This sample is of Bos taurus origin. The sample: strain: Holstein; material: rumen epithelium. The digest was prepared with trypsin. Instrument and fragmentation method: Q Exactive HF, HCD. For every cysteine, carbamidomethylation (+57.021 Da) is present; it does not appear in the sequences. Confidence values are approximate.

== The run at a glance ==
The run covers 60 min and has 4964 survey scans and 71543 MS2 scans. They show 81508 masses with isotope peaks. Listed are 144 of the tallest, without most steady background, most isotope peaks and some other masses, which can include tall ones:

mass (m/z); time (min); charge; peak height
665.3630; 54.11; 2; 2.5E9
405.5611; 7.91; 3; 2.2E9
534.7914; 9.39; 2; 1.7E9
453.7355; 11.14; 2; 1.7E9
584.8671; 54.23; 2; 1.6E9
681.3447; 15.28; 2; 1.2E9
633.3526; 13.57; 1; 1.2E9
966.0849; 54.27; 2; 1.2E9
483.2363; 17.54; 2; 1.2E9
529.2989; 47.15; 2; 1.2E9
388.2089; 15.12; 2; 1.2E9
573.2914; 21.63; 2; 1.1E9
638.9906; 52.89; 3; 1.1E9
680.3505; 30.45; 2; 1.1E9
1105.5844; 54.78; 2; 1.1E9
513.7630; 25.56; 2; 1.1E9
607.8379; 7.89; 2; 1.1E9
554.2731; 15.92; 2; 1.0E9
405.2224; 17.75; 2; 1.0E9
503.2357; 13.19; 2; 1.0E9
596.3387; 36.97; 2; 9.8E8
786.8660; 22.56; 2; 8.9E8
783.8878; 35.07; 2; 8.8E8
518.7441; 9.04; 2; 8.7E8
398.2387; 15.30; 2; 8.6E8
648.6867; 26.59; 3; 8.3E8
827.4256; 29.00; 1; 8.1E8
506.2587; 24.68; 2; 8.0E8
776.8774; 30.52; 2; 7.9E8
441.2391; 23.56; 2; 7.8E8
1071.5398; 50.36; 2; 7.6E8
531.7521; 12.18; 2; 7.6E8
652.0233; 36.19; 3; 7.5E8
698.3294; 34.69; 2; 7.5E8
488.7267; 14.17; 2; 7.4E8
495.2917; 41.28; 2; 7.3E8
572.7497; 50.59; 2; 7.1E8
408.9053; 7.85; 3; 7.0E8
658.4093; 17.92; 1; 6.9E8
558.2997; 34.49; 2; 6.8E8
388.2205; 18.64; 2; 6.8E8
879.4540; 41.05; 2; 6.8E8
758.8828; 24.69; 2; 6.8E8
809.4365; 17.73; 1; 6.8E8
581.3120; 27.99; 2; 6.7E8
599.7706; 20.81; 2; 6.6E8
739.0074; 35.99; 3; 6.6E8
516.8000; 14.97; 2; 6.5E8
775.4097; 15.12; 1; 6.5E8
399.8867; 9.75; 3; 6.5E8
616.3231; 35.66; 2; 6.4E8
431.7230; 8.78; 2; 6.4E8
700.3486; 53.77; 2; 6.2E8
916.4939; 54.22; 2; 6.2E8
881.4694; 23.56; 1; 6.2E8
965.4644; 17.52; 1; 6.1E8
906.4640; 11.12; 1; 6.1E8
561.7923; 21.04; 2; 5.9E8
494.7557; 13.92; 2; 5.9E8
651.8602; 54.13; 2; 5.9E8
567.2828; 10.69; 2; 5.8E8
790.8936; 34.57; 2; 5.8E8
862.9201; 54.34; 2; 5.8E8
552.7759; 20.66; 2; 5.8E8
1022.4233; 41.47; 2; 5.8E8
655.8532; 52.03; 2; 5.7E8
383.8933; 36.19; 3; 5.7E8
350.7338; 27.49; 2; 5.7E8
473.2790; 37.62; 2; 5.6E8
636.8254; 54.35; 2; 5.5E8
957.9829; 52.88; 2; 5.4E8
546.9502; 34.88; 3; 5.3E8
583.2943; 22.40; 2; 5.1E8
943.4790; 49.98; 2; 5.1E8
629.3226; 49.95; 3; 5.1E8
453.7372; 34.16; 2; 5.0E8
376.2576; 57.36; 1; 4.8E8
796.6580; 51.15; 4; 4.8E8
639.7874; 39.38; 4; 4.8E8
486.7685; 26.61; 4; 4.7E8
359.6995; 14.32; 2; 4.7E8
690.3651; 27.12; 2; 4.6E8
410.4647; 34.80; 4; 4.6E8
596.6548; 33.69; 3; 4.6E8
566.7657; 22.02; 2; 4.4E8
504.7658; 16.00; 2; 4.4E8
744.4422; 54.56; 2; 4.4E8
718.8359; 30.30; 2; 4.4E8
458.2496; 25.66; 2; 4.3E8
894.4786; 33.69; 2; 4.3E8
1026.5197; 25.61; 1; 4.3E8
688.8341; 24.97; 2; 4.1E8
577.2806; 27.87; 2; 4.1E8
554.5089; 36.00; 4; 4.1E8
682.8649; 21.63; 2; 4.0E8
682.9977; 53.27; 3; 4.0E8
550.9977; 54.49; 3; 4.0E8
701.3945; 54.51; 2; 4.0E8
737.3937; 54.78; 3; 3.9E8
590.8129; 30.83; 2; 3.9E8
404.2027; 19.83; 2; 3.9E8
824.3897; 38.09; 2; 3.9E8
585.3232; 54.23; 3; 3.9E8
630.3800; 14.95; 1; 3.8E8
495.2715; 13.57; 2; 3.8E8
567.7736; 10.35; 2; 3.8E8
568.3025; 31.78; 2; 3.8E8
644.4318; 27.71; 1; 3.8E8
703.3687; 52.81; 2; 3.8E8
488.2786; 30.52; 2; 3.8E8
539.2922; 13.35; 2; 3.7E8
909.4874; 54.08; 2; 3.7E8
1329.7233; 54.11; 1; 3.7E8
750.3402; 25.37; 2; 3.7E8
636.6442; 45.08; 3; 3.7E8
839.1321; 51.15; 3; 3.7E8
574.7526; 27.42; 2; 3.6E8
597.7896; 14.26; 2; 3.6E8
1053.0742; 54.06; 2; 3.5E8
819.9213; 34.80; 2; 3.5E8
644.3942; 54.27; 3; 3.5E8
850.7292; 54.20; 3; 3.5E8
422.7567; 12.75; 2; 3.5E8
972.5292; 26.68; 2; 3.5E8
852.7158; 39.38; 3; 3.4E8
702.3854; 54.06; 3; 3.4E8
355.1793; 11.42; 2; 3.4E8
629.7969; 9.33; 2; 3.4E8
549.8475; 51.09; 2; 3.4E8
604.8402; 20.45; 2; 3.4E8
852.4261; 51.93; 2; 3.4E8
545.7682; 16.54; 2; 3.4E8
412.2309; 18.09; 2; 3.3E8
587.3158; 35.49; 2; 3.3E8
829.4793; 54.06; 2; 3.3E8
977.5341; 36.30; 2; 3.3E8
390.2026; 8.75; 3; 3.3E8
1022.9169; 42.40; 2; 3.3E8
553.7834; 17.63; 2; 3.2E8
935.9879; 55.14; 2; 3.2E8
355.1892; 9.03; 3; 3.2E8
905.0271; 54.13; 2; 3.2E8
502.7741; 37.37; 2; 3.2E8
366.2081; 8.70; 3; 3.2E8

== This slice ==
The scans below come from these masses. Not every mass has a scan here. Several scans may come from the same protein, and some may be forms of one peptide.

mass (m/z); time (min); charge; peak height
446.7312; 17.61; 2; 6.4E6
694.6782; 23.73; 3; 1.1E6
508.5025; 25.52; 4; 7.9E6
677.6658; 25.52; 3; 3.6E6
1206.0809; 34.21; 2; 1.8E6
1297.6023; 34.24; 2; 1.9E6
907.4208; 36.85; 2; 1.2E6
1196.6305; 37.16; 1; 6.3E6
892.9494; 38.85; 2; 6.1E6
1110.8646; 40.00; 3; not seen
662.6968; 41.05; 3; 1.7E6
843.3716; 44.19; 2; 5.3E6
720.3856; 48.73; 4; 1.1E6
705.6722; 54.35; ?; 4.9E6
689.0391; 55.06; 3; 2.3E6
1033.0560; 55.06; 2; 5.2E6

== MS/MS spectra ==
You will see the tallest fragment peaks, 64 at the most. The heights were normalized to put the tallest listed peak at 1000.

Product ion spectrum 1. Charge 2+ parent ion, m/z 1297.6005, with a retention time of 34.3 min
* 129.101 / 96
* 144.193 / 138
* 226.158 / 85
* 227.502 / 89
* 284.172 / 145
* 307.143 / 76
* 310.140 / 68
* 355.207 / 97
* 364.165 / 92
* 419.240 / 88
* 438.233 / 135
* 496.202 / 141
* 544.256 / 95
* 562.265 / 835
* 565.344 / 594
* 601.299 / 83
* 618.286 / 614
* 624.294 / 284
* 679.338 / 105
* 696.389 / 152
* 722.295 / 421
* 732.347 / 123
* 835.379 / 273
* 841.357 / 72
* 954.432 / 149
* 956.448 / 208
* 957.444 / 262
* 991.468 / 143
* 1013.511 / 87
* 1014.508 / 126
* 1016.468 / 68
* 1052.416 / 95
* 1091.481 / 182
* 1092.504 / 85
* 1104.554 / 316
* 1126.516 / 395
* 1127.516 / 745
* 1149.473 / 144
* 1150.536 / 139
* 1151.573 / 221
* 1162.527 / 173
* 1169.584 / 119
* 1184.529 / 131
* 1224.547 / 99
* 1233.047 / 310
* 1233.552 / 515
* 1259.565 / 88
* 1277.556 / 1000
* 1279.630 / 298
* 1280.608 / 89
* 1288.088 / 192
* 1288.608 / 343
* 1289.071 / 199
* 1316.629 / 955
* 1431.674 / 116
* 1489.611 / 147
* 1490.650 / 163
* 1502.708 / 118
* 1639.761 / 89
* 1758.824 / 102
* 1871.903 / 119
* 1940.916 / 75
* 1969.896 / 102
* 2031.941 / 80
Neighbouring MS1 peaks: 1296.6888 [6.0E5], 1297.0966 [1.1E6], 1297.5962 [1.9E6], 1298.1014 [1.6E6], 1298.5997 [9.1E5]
Hits:
  KPPDADGCLHADPDLGVLCPTGCK at M+1 - firm, 99%
Protein: Fibrinogen beta chain (FGB, P02676)
Annotation: 1277.556 = b12+, 1316.629 = y12+, 562.265 = y5+, 1233.552 = y23++ 13C, 722.295 = y6+, 1104.554 = y10+, 1233.047 = y23++, 624.294 = b6+, 835.379 = y7+, 1288.088 = parent-H2O++, 1091.481 = b10+, 1162.527 = b11+, 954.432 = b9+, 1489.611 = b14+, 991.468 = y9+, 496.202 = internal-PPDAD, 438.233 = b4+, 1184.529 = y22++, 1871.903 = b18+, 1502.708 = y14+, 1431.674 = y13+, 1758.824 = b17+, 1969.896 = y18+, 1224.547 = y23-NH3++, 129.101 = y1-H2O+, 544.256 = y5-H2O+, 364.165 = y3+, 1639.761 = y15+, 1259.565 = b12-H2O+, 226.158 = b2+, 2031.941 = b19+, 307.143 = y2+, 841.357 = b8+, 1016.468 = b19++, 310.140 = internal-PPD

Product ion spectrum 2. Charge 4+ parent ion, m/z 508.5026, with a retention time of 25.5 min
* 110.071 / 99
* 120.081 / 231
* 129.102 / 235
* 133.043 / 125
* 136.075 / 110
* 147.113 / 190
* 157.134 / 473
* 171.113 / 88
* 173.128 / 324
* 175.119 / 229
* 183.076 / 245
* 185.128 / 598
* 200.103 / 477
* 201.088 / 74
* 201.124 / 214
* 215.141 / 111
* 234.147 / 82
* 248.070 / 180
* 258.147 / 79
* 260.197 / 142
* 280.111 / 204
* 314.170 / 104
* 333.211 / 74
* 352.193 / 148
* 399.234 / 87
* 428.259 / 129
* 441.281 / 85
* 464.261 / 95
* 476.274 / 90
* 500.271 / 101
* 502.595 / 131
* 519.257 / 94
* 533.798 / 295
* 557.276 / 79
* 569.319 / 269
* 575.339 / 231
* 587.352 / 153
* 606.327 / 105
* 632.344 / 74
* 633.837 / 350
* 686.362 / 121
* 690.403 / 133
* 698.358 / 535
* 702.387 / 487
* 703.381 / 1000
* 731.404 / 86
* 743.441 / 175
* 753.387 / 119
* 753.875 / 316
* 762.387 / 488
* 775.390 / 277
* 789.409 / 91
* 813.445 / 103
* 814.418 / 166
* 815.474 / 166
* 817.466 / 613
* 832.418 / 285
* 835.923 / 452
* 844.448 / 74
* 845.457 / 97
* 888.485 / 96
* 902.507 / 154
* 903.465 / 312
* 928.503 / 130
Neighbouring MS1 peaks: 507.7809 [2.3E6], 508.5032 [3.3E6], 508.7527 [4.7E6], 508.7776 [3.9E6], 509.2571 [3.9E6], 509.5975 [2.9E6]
Hits:
  LSCFQEEAPRPHYQLR - firm, 99%
Protein: Extracellular matrix protein 1 (ECM1, A0ABI0P3X9)
Annotation: 698.358 = y11++, 762.387 = y12++, 835.923 = y13++, 633.837 = y10++, 173.128 = a2+, 753.875 = y12-NH3++, 533.798 = y8++, 569.319 = y9++, 120.081 = imm. F, 175.119 = y1+, 201.124 = b2+, 133.043 = imm. C(cam), 753.387 = y12-H2O++, 136.075 = imm. Y, 813.445 = y6+, 110.071 = imm. H, 399.234 = y3-NH3+

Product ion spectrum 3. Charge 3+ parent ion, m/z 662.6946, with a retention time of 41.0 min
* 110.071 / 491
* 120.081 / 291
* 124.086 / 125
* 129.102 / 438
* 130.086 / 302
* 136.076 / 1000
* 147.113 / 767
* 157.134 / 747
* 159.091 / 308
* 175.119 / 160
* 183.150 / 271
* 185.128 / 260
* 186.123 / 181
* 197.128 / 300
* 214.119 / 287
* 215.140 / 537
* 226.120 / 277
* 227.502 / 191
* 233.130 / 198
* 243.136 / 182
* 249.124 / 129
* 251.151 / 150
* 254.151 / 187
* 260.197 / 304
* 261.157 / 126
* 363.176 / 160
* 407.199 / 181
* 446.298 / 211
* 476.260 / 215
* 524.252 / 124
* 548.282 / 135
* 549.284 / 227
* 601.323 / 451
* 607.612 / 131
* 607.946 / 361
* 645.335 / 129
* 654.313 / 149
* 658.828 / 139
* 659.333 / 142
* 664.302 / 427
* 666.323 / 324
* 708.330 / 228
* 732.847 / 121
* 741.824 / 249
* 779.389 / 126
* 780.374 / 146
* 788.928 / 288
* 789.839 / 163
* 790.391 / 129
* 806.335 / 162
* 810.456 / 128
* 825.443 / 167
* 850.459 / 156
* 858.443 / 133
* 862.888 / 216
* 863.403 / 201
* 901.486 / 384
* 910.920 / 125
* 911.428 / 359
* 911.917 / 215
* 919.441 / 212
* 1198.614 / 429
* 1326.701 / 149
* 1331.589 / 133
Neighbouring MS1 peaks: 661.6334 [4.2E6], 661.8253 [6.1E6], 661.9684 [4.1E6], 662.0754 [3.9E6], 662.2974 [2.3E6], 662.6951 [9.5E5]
Hits:
  ALPQHLKPFETLLSQNK plus a sodium ion in place of a proton (+21.982 Da), site not determined - tentative, 40%
Protein: Glutathione S-transferase P (GSTP1, P28801), if the peptide is right
Annotation: 147.113 = y1+, 157.134 = a2+, 110.071 = imm. H, 601.323 = y15+++, 129.102 = y1-H2O+, 1198.614 = y10+, 901.486 = y15++, 130.086 = y1-NH3+, 120.081 = imm. F, 788.928 = y13++, 185.128 = b2+, 476.260 = internal-LPQH, 363.176 = internal-PQH, 1326.701 = y11+, 261.157 = y2+, 524.252 = internal-KPFE(na)

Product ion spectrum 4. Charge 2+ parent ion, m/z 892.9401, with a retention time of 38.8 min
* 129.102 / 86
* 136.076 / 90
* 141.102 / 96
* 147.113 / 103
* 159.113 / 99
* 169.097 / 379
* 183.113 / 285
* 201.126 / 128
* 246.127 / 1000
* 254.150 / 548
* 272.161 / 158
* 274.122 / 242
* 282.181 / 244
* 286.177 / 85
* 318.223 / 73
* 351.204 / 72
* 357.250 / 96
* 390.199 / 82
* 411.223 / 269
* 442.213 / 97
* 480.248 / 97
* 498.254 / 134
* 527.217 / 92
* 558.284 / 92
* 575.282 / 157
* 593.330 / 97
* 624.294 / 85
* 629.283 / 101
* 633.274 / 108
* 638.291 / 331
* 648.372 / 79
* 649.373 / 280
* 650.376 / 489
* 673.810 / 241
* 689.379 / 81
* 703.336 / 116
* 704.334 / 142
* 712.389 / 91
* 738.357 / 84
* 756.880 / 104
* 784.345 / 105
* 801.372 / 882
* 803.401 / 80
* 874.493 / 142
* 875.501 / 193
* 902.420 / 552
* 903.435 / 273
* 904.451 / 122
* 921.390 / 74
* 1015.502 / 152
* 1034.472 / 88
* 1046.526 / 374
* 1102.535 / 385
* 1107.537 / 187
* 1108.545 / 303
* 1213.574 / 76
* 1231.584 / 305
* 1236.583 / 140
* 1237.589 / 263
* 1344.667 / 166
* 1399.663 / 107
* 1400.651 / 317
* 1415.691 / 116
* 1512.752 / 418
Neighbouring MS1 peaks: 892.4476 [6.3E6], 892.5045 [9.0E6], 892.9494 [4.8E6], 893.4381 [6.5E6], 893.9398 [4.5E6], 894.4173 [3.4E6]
Hits:
  VTALYEGFTVQ(deam)NEANK - good, 85%
  VTALYEGFTVQNEAN(deam)K - speculative, 10%
  VTALYEGFTVQN(deam)EANK - speculative, 5%
These differ only in where the modification sits.
Protein: Fibrinogen beta chain (FGB, P02676)
Annotation, assuming the first: 254.150 = b3-H2O+, 1400.651 = y12+, 1108.545 = y10+, 183.113 = b2-H2O+, 1237.589 = y11+, 272.161 = b3+, 575.282 = y5+, 704.334 = y6+, 201.126 = b2+, 904.451 = y8+, 147.113 = y1+, 136.076 = imm. Y, 129.102 = y1-H2O+, 286.177 = internal-TAL, 803.401 = y7+

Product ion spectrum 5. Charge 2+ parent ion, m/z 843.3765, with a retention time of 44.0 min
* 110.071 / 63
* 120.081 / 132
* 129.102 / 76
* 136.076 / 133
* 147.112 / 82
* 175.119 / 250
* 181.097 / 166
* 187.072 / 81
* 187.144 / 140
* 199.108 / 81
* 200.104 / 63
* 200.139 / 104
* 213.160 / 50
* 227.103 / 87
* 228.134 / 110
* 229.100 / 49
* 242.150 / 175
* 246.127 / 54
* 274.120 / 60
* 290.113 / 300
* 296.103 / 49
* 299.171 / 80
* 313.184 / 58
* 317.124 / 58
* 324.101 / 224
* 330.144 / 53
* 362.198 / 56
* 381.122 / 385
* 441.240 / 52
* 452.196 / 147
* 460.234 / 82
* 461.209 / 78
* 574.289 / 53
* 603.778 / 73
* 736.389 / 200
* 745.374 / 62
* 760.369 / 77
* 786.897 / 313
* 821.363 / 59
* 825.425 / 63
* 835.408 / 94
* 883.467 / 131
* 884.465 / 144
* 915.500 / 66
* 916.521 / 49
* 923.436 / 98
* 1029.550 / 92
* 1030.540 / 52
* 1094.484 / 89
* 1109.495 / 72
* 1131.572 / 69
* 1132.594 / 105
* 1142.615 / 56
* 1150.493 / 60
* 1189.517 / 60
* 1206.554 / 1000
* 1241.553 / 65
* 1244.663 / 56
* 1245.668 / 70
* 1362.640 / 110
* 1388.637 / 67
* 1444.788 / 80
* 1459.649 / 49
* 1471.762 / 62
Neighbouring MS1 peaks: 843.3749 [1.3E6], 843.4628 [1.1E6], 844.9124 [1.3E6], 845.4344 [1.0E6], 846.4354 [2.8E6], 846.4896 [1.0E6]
Hits:
  YCGVPGEYWLGNDR - firm, 99%
Protein: Fibrinogen beta chain (FGB, P02676)
Annotation: 1206.554 = y10+, 381.122 = b3+, 175.119 = y1+, 324.101 = b2+, 136.076 = imm. Y, 1362.640 = y12+, 923.436 = y7+, 461.209 = y4+, 760.369 = y6+, 603.778 = y10++, 1109.495 = y9+, 1189.517 = y10-NH3+, 317.124 = internal-CGV, 574.289 = y5+, 296.103 = a2+

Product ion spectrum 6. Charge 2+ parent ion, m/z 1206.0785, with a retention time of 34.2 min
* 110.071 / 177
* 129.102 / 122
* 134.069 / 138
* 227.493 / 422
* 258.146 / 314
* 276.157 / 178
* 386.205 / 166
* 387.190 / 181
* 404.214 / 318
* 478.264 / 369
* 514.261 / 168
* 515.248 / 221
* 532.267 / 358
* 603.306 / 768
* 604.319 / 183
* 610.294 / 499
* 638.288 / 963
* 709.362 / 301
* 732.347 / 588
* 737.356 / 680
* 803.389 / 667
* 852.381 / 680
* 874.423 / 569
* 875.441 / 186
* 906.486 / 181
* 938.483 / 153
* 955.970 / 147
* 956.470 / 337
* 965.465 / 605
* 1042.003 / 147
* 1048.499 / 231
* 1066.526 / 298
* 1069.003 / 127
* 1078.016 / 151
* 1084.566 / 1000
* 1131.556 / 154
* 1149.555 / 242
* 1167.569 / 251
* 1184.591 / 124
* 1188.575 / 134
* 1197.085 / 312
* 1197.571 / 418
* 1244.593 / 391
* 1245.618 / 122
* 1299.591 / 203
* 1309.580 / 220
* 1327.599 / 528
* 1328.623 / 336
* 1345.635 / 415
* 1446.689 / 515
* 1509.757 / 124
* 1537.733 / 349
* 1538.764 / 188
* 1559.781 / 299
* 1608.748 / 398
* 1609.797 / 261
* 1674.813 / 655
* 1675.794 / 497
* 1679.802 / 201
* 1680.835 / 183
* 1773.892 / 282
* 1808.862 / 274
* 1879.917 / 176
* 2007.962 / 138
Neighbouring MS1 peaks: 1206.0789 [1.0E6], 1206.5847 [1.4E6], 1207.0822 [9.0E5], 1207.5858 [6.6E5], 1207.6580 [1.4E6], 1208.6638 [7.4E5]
Hits:
  SAVAGDHVDLTTCPLAAEAQQEK - firm, 99%
Protein: Cystatin E/M (CST6, Q5DPW9)
Annotation: 1084.566 = y10+, 638.288 = b7+, 603.306 = y5+, 852.381 = b9+, 737.356 = b8+, 803.389 = y7+, 1674.813 = y15+, 965.465 = b10+, 732.347 = y6+, 874.423 = y8+, 1327.599 = b13+, 1446.689 = y13+, 610.294 = a7+, 1197.571 = parent-NH3++, 1345.635 = y12+, 1608.748 = b16+, 1244.593 = y11+, 532.267 = y4+, 1537.733 = b15+, 1328.623 = y12-NH3+, 404.214 = y3+, 258.146 = b3+, 1197.085 = parent-H2O++, 709.362 = a8+, 1559.781 = y14+, 1066.526 = b11+, 1773.892 = y16+, 1808.862 = b18+, 1167.569 = b12+, 1149.555 = b12-H2O+, 1048.499 = b11-H2O+, 515.248 = y4-NH3+, 1309.580 = b13-H2O+, 1679.802 = b17+, 387.190 = y3-NH3+, 276.157 = y2+, 110.071 = imm. H, 1879.917 = b19+, 514.261 = y4-H2O+, 386.205 = b5+, 955.970 = y17++, 1042.003 = y19++, 2007.962 = b20+, 1069.003 = y20-NH3++, 129.102 = y1-H2O+

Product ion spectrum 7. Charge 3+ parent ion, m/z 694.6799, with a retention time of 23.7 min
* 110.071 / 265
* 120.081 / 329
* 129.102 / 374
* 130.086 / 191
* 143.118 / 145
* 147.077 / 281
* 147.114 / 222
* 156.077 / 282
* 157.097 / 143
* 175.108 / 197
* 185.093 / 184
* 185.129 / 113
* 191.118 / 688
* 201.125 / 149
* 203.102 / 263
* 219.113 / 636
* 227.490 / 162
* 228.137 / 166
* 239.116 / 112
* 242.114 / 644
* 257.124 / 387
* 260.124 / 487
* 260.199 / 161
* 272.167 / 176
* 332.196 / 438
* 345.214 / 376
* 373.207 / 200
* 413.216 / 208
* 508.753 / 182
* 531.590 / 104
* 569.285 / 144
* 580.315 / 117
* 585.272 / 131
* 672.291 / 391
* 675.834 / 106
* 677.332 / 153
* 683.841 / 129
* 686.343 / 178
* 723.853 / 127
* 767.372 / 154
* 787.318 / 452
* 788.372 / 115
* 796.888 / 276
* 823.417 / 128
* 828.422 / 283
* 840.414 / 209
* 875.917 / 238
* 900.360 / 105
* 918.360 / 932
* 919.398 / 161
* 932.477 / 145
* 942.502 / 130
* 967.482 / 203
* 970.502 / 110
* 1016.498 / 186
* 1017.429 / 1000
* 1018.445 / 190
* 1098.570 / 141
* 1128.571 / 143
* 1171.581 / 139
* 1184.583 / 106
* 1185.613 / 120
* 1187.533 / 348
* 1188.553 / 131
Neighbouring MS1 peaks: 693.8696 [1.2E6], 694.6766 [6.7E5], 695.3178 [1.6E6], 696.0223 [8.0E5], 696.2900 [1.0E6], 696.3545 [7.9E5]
Hits:
  AFLASPEHMNRPINGN(deam)GKQ - fair, 70%
  AFLASPEHMNRPIN(deam)GNGKQ - speculative, 15%
These differ only in where the modification sits.
Protein: Glutathione S-transferase P (GSTP1, P28801)
Annotation, assuming the first: 191.118 = a2+, 219.113 = b2+, 332.196 = b3+, 120.081 = imm. F, 828.422 = y8+, 147.077 = y1+, 796.888 = y14++, 110.071 = imm. H, 875.917 = b16++, 840.414 = y15++, 967.482 = y9-NH3+, 932.477 = y17++, 1098.570 = y10+, 683.841 = y12++, 788.372 = y14-NH3++

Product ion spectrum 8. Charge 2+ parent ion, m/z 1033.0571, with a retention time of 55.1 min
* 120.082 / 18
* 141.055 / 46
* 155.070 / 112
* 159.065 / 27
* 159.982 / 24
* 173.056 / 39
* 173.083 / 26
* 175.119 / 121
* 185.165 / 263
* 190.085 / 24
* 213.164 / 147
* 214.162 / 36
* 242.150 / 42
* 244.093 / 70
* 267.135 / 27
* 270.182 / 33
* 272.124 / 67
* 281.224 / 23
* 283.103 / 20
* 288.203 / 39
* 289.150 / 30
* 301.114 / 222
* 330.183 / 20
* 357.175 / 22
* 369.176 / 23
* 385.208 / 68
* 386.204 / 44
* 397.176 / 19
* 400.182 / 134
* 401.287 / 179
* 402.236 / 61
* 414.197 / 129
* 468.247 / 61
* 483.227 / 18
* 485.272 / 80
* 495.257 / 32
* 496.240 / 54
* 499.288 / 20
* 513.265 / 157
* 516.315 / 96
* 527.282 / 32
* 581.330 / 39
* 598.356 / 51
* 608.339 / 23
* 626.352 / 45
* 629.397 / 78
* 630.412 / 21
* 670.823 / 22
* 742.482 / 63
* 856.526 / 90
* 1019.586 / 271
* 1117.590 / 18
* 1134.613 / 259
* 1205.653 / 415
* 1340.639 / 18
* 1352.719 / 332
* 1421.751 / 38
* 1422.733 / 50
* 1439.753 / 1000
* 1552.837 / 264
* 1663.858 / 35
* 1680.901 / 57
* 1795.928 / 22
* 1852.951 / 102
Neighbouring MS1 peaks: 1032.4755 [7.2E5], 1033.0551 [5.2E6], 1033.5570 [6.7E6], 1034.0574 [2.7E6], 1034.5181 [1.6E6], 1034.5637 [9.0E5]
Hits:
  IVGDQISFADYNLLDLLR - firm, 99%
Protein: Glutathione S-transferase P (GSTP1, P28801)
Annotation: 1439.753 = y12+, 1205.653 = y10+, 1352.719 = y11+, 1019.586 = y8+, 1552.837 = y13+, 185.165 = a2+, 1134.613 = y9+, 301.114 = internal-GDQ, 401.287 = y3+, 513.265 = b5+, 400.182 = internal-VGDQ, 414.197 = internal-GDQI, 175.119 = y1+, 1852.951 = y16+, 516.315 = y4+, 856.526 = y7+, 485.272 = a5+, 629.397 = y5+, 244.093 = internal-DQ, 385.208 = b4+, 272.124 = internal-VGD, 742.482 = y6+, 1680.901 = y14+, 496.240 = b5-NH3+, 598.356 = a6+, 1422.733 = y12-NH3+, 626.352 = b6+, 242.150 = internal-QI, 173.056 = internal-GD, 288.203 = y2+, 1421.751 = y12-H2O+, 1663.858 = y14-NH3+, 270.182 = b3+, 495.257 = b5-H2O+, 608.339 = b6-H2O+, 357.175 = internal-DQI, 1795.928 = y15+, 499.288 = y4-NH3+, 1117.590 = y9-NH3+, 120.082 = imm. F

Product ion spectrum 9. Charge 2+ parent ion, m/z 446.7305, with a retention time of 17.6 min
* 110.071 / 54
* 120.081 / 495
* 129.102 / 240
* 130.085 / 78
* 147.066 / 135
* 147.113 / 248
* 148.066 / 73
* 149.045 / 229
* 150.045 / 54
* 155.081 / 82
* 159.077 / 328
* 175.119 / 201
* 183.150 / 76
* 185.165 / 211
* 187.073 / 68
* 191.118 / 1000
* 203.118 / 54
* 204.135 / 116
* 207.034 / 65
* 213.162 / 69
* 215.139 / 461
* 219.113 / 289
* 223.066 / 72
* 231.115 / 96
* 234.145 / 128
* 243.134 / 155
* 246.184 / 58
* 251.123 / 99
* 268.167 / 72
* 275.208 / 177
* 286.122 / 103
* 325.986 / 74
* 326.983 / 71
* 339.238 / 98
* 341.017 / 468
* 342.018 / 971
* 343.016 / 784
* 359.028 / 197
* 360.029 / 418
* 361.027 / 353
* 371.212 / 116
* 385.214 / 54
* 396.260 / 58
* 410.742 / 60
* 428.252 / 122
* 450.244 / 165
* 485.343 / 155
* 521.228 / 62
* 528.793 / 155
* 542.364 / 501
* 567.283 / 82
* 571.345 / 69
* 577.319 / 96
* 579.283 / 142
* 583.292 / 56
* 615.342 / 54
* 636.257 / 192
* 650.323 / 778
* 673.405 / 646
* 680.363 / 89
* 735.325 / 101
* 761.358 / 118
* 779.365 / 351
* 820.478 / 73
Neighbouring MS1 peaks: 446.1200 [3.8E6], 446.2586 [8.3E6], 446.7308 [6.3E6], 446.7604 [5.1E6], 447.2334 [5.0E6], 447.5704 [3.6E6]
Hits:
  LEAEFQR - firm, 98%
Protein: Extracellular matrix protein 1 (ECM1, A0ABI0P3X9)
Annotation: 650.323 = y5+, 120.081 = imm. F, 215.139 = a2+, 779.365 = y6+, 175.119 = y1+, 450.244 = y3+, 243.134 = b2+, 579.283 = y4+, 761.358 = y6-H2O+

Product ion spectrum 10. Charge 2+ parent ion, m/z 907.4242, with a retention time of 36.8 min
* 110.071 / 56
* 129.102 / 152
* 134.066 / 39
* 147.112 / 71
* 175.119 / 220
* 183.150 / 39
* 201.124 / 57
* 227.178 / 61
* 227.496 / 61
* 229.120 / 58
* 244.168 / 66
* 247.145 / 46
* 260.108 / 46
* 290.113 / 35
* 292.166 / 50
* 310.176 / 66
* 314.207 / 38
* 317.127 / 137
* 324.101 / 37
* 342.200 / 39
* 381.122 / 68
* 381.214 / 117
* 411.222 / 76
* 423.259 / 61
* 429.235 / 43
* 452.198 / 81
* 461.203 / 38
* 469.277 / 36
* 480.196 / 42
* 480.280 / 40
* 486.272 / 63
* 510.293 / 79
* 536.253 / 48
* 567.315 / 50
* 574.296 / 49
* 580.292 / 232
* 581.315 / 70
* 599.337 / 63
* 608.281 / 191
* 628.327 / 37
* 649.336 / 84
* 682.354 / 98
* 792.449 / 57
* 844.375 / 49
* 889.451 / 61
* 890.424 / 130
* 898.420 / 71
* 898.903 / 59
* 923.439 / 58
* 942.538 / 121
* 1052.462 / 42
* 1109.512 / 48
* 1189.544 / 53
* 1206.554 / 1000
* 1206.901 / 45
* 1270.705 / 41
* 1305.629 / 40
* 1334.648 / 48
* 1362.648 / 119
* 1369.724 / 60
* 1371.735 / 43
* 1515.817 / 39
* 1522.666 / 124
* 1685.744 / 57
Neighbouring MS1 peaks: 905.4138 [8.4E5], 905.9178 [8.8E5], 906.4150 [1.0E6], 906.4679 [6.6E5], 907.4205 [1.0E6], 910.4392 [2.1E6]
Against scan 5, the neutral mass is about 128.10 Da heavier. Recurring here: that scan's y1+, y4+, y5+, y7+, y9+, y10+ and y12+. Shifted by that mass: that scan's b2+ to 452.198 (b3+ here).
Hits:
  KYCGVPGEYWLGNDR - firm, 99%
Protein: Fibrinogen beta chain (FGB, P02676)
Annotation: 1206.554 = y10+, 580.292 = a5+, 175.119 = y1+, 608.281 = b5+, 317.127 = internal-CGV, 1522.666 = y13+, 1362.648 = y12+, 452.198 = b3+, 898.420 = parent-H2O++, 381.122 = internal-YCG, 898.903 = parent-NH3++, 923.439 = y7+, 1685.744 = y14+, 1189.544 = y10-NH3+, 292.166 = b2+, 574.296 = y5+, 1109.512 = y9+, 480.196 = internal-YCGV, 1305.629 = y11+, 461.203 = y4+, 324.101 = internal-YC

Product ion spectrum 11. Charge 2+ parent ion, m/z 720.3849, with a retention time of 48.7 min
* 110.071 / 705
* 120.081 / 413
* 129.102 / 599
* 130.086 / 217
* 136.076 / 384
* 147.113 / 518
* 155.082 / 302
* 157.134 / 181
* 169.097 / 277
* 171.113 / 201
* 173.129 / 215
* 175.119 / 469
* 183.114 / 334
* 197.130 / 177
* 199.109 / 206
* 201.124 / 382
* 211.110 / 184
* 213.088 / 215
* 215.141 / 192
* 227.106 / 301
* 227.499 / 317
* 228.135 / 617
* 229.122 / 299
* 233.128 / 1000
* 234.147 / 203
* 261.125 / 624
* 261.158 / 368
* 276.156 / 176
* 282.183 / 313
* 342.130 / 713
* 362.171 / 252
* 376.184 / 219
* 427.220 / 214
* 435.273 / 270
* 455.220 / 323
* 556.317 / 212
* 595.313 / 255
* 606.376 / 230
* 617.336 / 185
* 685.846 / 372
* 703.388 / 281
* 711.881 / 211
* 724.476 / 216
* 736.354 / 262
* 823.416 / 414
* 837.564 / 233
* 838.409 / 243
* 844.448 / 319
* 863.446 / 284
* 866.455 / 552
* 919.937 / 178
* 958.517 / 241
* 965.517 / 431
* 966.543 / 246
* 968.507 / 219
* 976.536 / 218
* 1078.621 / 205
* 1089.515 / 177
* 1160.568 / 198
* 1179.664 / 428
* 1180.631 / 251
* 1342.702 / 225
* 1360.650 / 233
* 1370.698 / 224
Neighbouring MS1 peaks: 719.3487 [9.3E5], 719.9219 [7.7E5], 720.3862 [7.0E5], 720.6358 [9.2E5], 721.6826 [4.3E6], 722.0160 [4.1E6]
Hits:
  PYTIVYFPVQGR - firm, 99%
Protein: Glutathione S-transferase P (GSTP1, P28801)
Annotation: 233.128 = a2+, 261.125 = b2+, 866.455 = y7+, 175.119 = y1+, 965.517 = y8+, 1179.664 = y10+, 120.081 = imm. F, 136.076 = imm. Y, 703.388 = y6+, 362.171 = b3+, 1342.702 = y11+, 556.317 = y5+, 711.881 = parent-NH3++, 1078.621 = y9+

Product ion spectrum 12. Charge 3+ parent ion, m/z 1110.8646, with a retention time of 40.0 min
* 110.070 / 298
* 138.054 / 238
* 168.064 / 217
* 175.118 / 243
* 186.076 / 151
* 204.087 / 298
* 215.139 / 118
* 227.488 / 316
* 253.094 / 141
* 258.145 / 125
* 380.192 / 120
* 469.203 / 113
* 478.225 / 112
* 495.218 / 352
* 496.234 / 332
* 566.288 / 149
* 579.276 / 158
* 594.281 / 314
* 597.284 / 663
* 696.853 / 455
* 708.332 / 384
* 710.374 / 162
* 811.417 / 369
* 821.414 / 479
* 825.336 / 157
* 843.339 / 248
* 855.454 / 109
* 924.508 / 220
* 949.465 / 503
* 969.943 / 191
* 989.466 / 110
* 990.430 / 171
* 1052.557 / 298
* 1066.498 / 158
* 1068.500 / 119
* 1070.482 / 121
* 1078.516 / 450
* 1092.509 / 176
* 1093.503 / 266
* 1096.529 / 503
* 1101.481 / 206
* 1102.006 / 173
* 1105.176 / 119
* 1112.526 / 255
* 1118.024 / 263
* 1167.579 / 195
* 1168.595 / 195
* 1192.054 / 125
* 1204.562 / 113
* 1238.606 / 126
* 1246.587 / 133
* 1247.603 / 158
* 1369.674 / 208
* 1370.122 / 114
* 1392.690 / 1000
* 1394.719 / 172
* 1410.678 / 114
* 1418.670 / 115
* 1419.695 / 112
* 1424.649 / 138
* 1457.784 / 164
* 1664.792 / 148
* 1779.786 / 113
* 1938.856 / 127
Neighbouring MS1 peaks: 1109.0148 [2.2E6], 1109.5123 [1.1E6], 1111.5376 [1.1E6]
Hits:
  LEHDVNIQFPDKDDGSQPQDQITITGYEK - firm, 99%
Protein: Vigilin (HDLBP, A0A3Q1NND0)
Annotation: 1392.690 = y12+, 597.284 = y5+, 949.465 = b8+, 1096.529 = b9+, 821.414 = b7+, 696.853 = y12++, 1078.516 = b9-H2O+, 708.332 = b6+, 811.417 = y7+, 495.218 = b4+, 496.234 = y4+, 594.281 = b5+, 1052.557 = y9+, 110.070 = imm. H, 1118.024 = y20++, 924.508 = y8+, 1167.579 = y10+, 969.943 = b17++, 710.374 = y6+, 579.276 = y5-H2O+, 566.288 = a5+, 1664.792 = y15+, 253.094 = internal-HD, 1246.587 = y22-H2O++, 1938.856 = b17+, 258.145 = y2-H2O+, 380.192 = b3+, 1105.176 = parent-NH3+++, 215.139 = a2+, 1418.670 = y25++, 469.203 = internal-QPQD, 1419.695 = b12-NH3+, 478.225 = y4-H2O+

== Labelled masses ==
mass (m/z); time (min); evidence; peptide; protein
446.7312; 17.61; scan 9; LEAEFQR; ECM1
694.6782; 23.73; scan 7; AFLASPEHMNRPINGN(deam)GKQ (site uncertain); GSTP1
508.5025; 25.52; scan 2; LSCFQEEAPRPHYQLR; ECM1
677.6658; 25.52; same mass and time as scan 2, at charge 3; LSCFQEEAPRPHYQLR; ECM1
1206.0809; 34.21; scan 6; SAVAGDHVDLTTCPLAAEAQQEK; CST6
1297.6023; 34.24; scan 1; KPPDADGCLHADPDLGVLCPTGCK at M+1; FGB
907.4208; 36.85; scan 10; KYCGVPGEYWLGNDR; FGB
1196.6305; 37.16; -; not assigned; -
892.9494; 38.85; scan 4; VTALYEGFTVQ(deam)NEANK (site uncertain); FGB
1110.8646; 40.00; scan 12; LEHDVNIQFPDKDDGSQPQDQITITGYEK; HDLBP
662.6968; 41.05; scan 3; ALPQHLKPFETLLSQNK, carrying a sodium ion in place of a proton (+21.982 Da) at an undetermined site (only a guess); GSTP1, if the peptide is right
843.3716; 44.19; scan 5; YCGVPGEYWLGNDR; FGB
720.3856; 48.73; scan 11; PYTIVYFPVQGR; GSTP1
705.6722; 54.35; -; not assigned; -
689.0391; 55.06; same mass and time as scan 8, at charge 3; IVGDQISFADYNLLDLLR; GSTP1
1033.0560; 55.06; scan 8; IVGDQISFADYNLLDLLR; GSTP1

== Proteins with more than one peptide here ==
- Scans 1, 4, 5 and 10: 4 peptides of Fibrinogen beta chain (FGB, P02676). These scans cover residues 65-88, 291-305 and 329-344 of its 468 residues.
- Scans 2 and 9: 2 peptides of Extracellular matrix protein 1 (ECM1, A0ABI0P3X9). These scans cover residues 301-316 and 375-381 of its 574 residues.
- Scans 7, 8 and 11: 3 peptides of Glutathione S-transferase P (GSTP1, P28801). These scans cover residues 3-14, 144-161 and 192-210 of its 210 residues. Scan 3 may belong here too.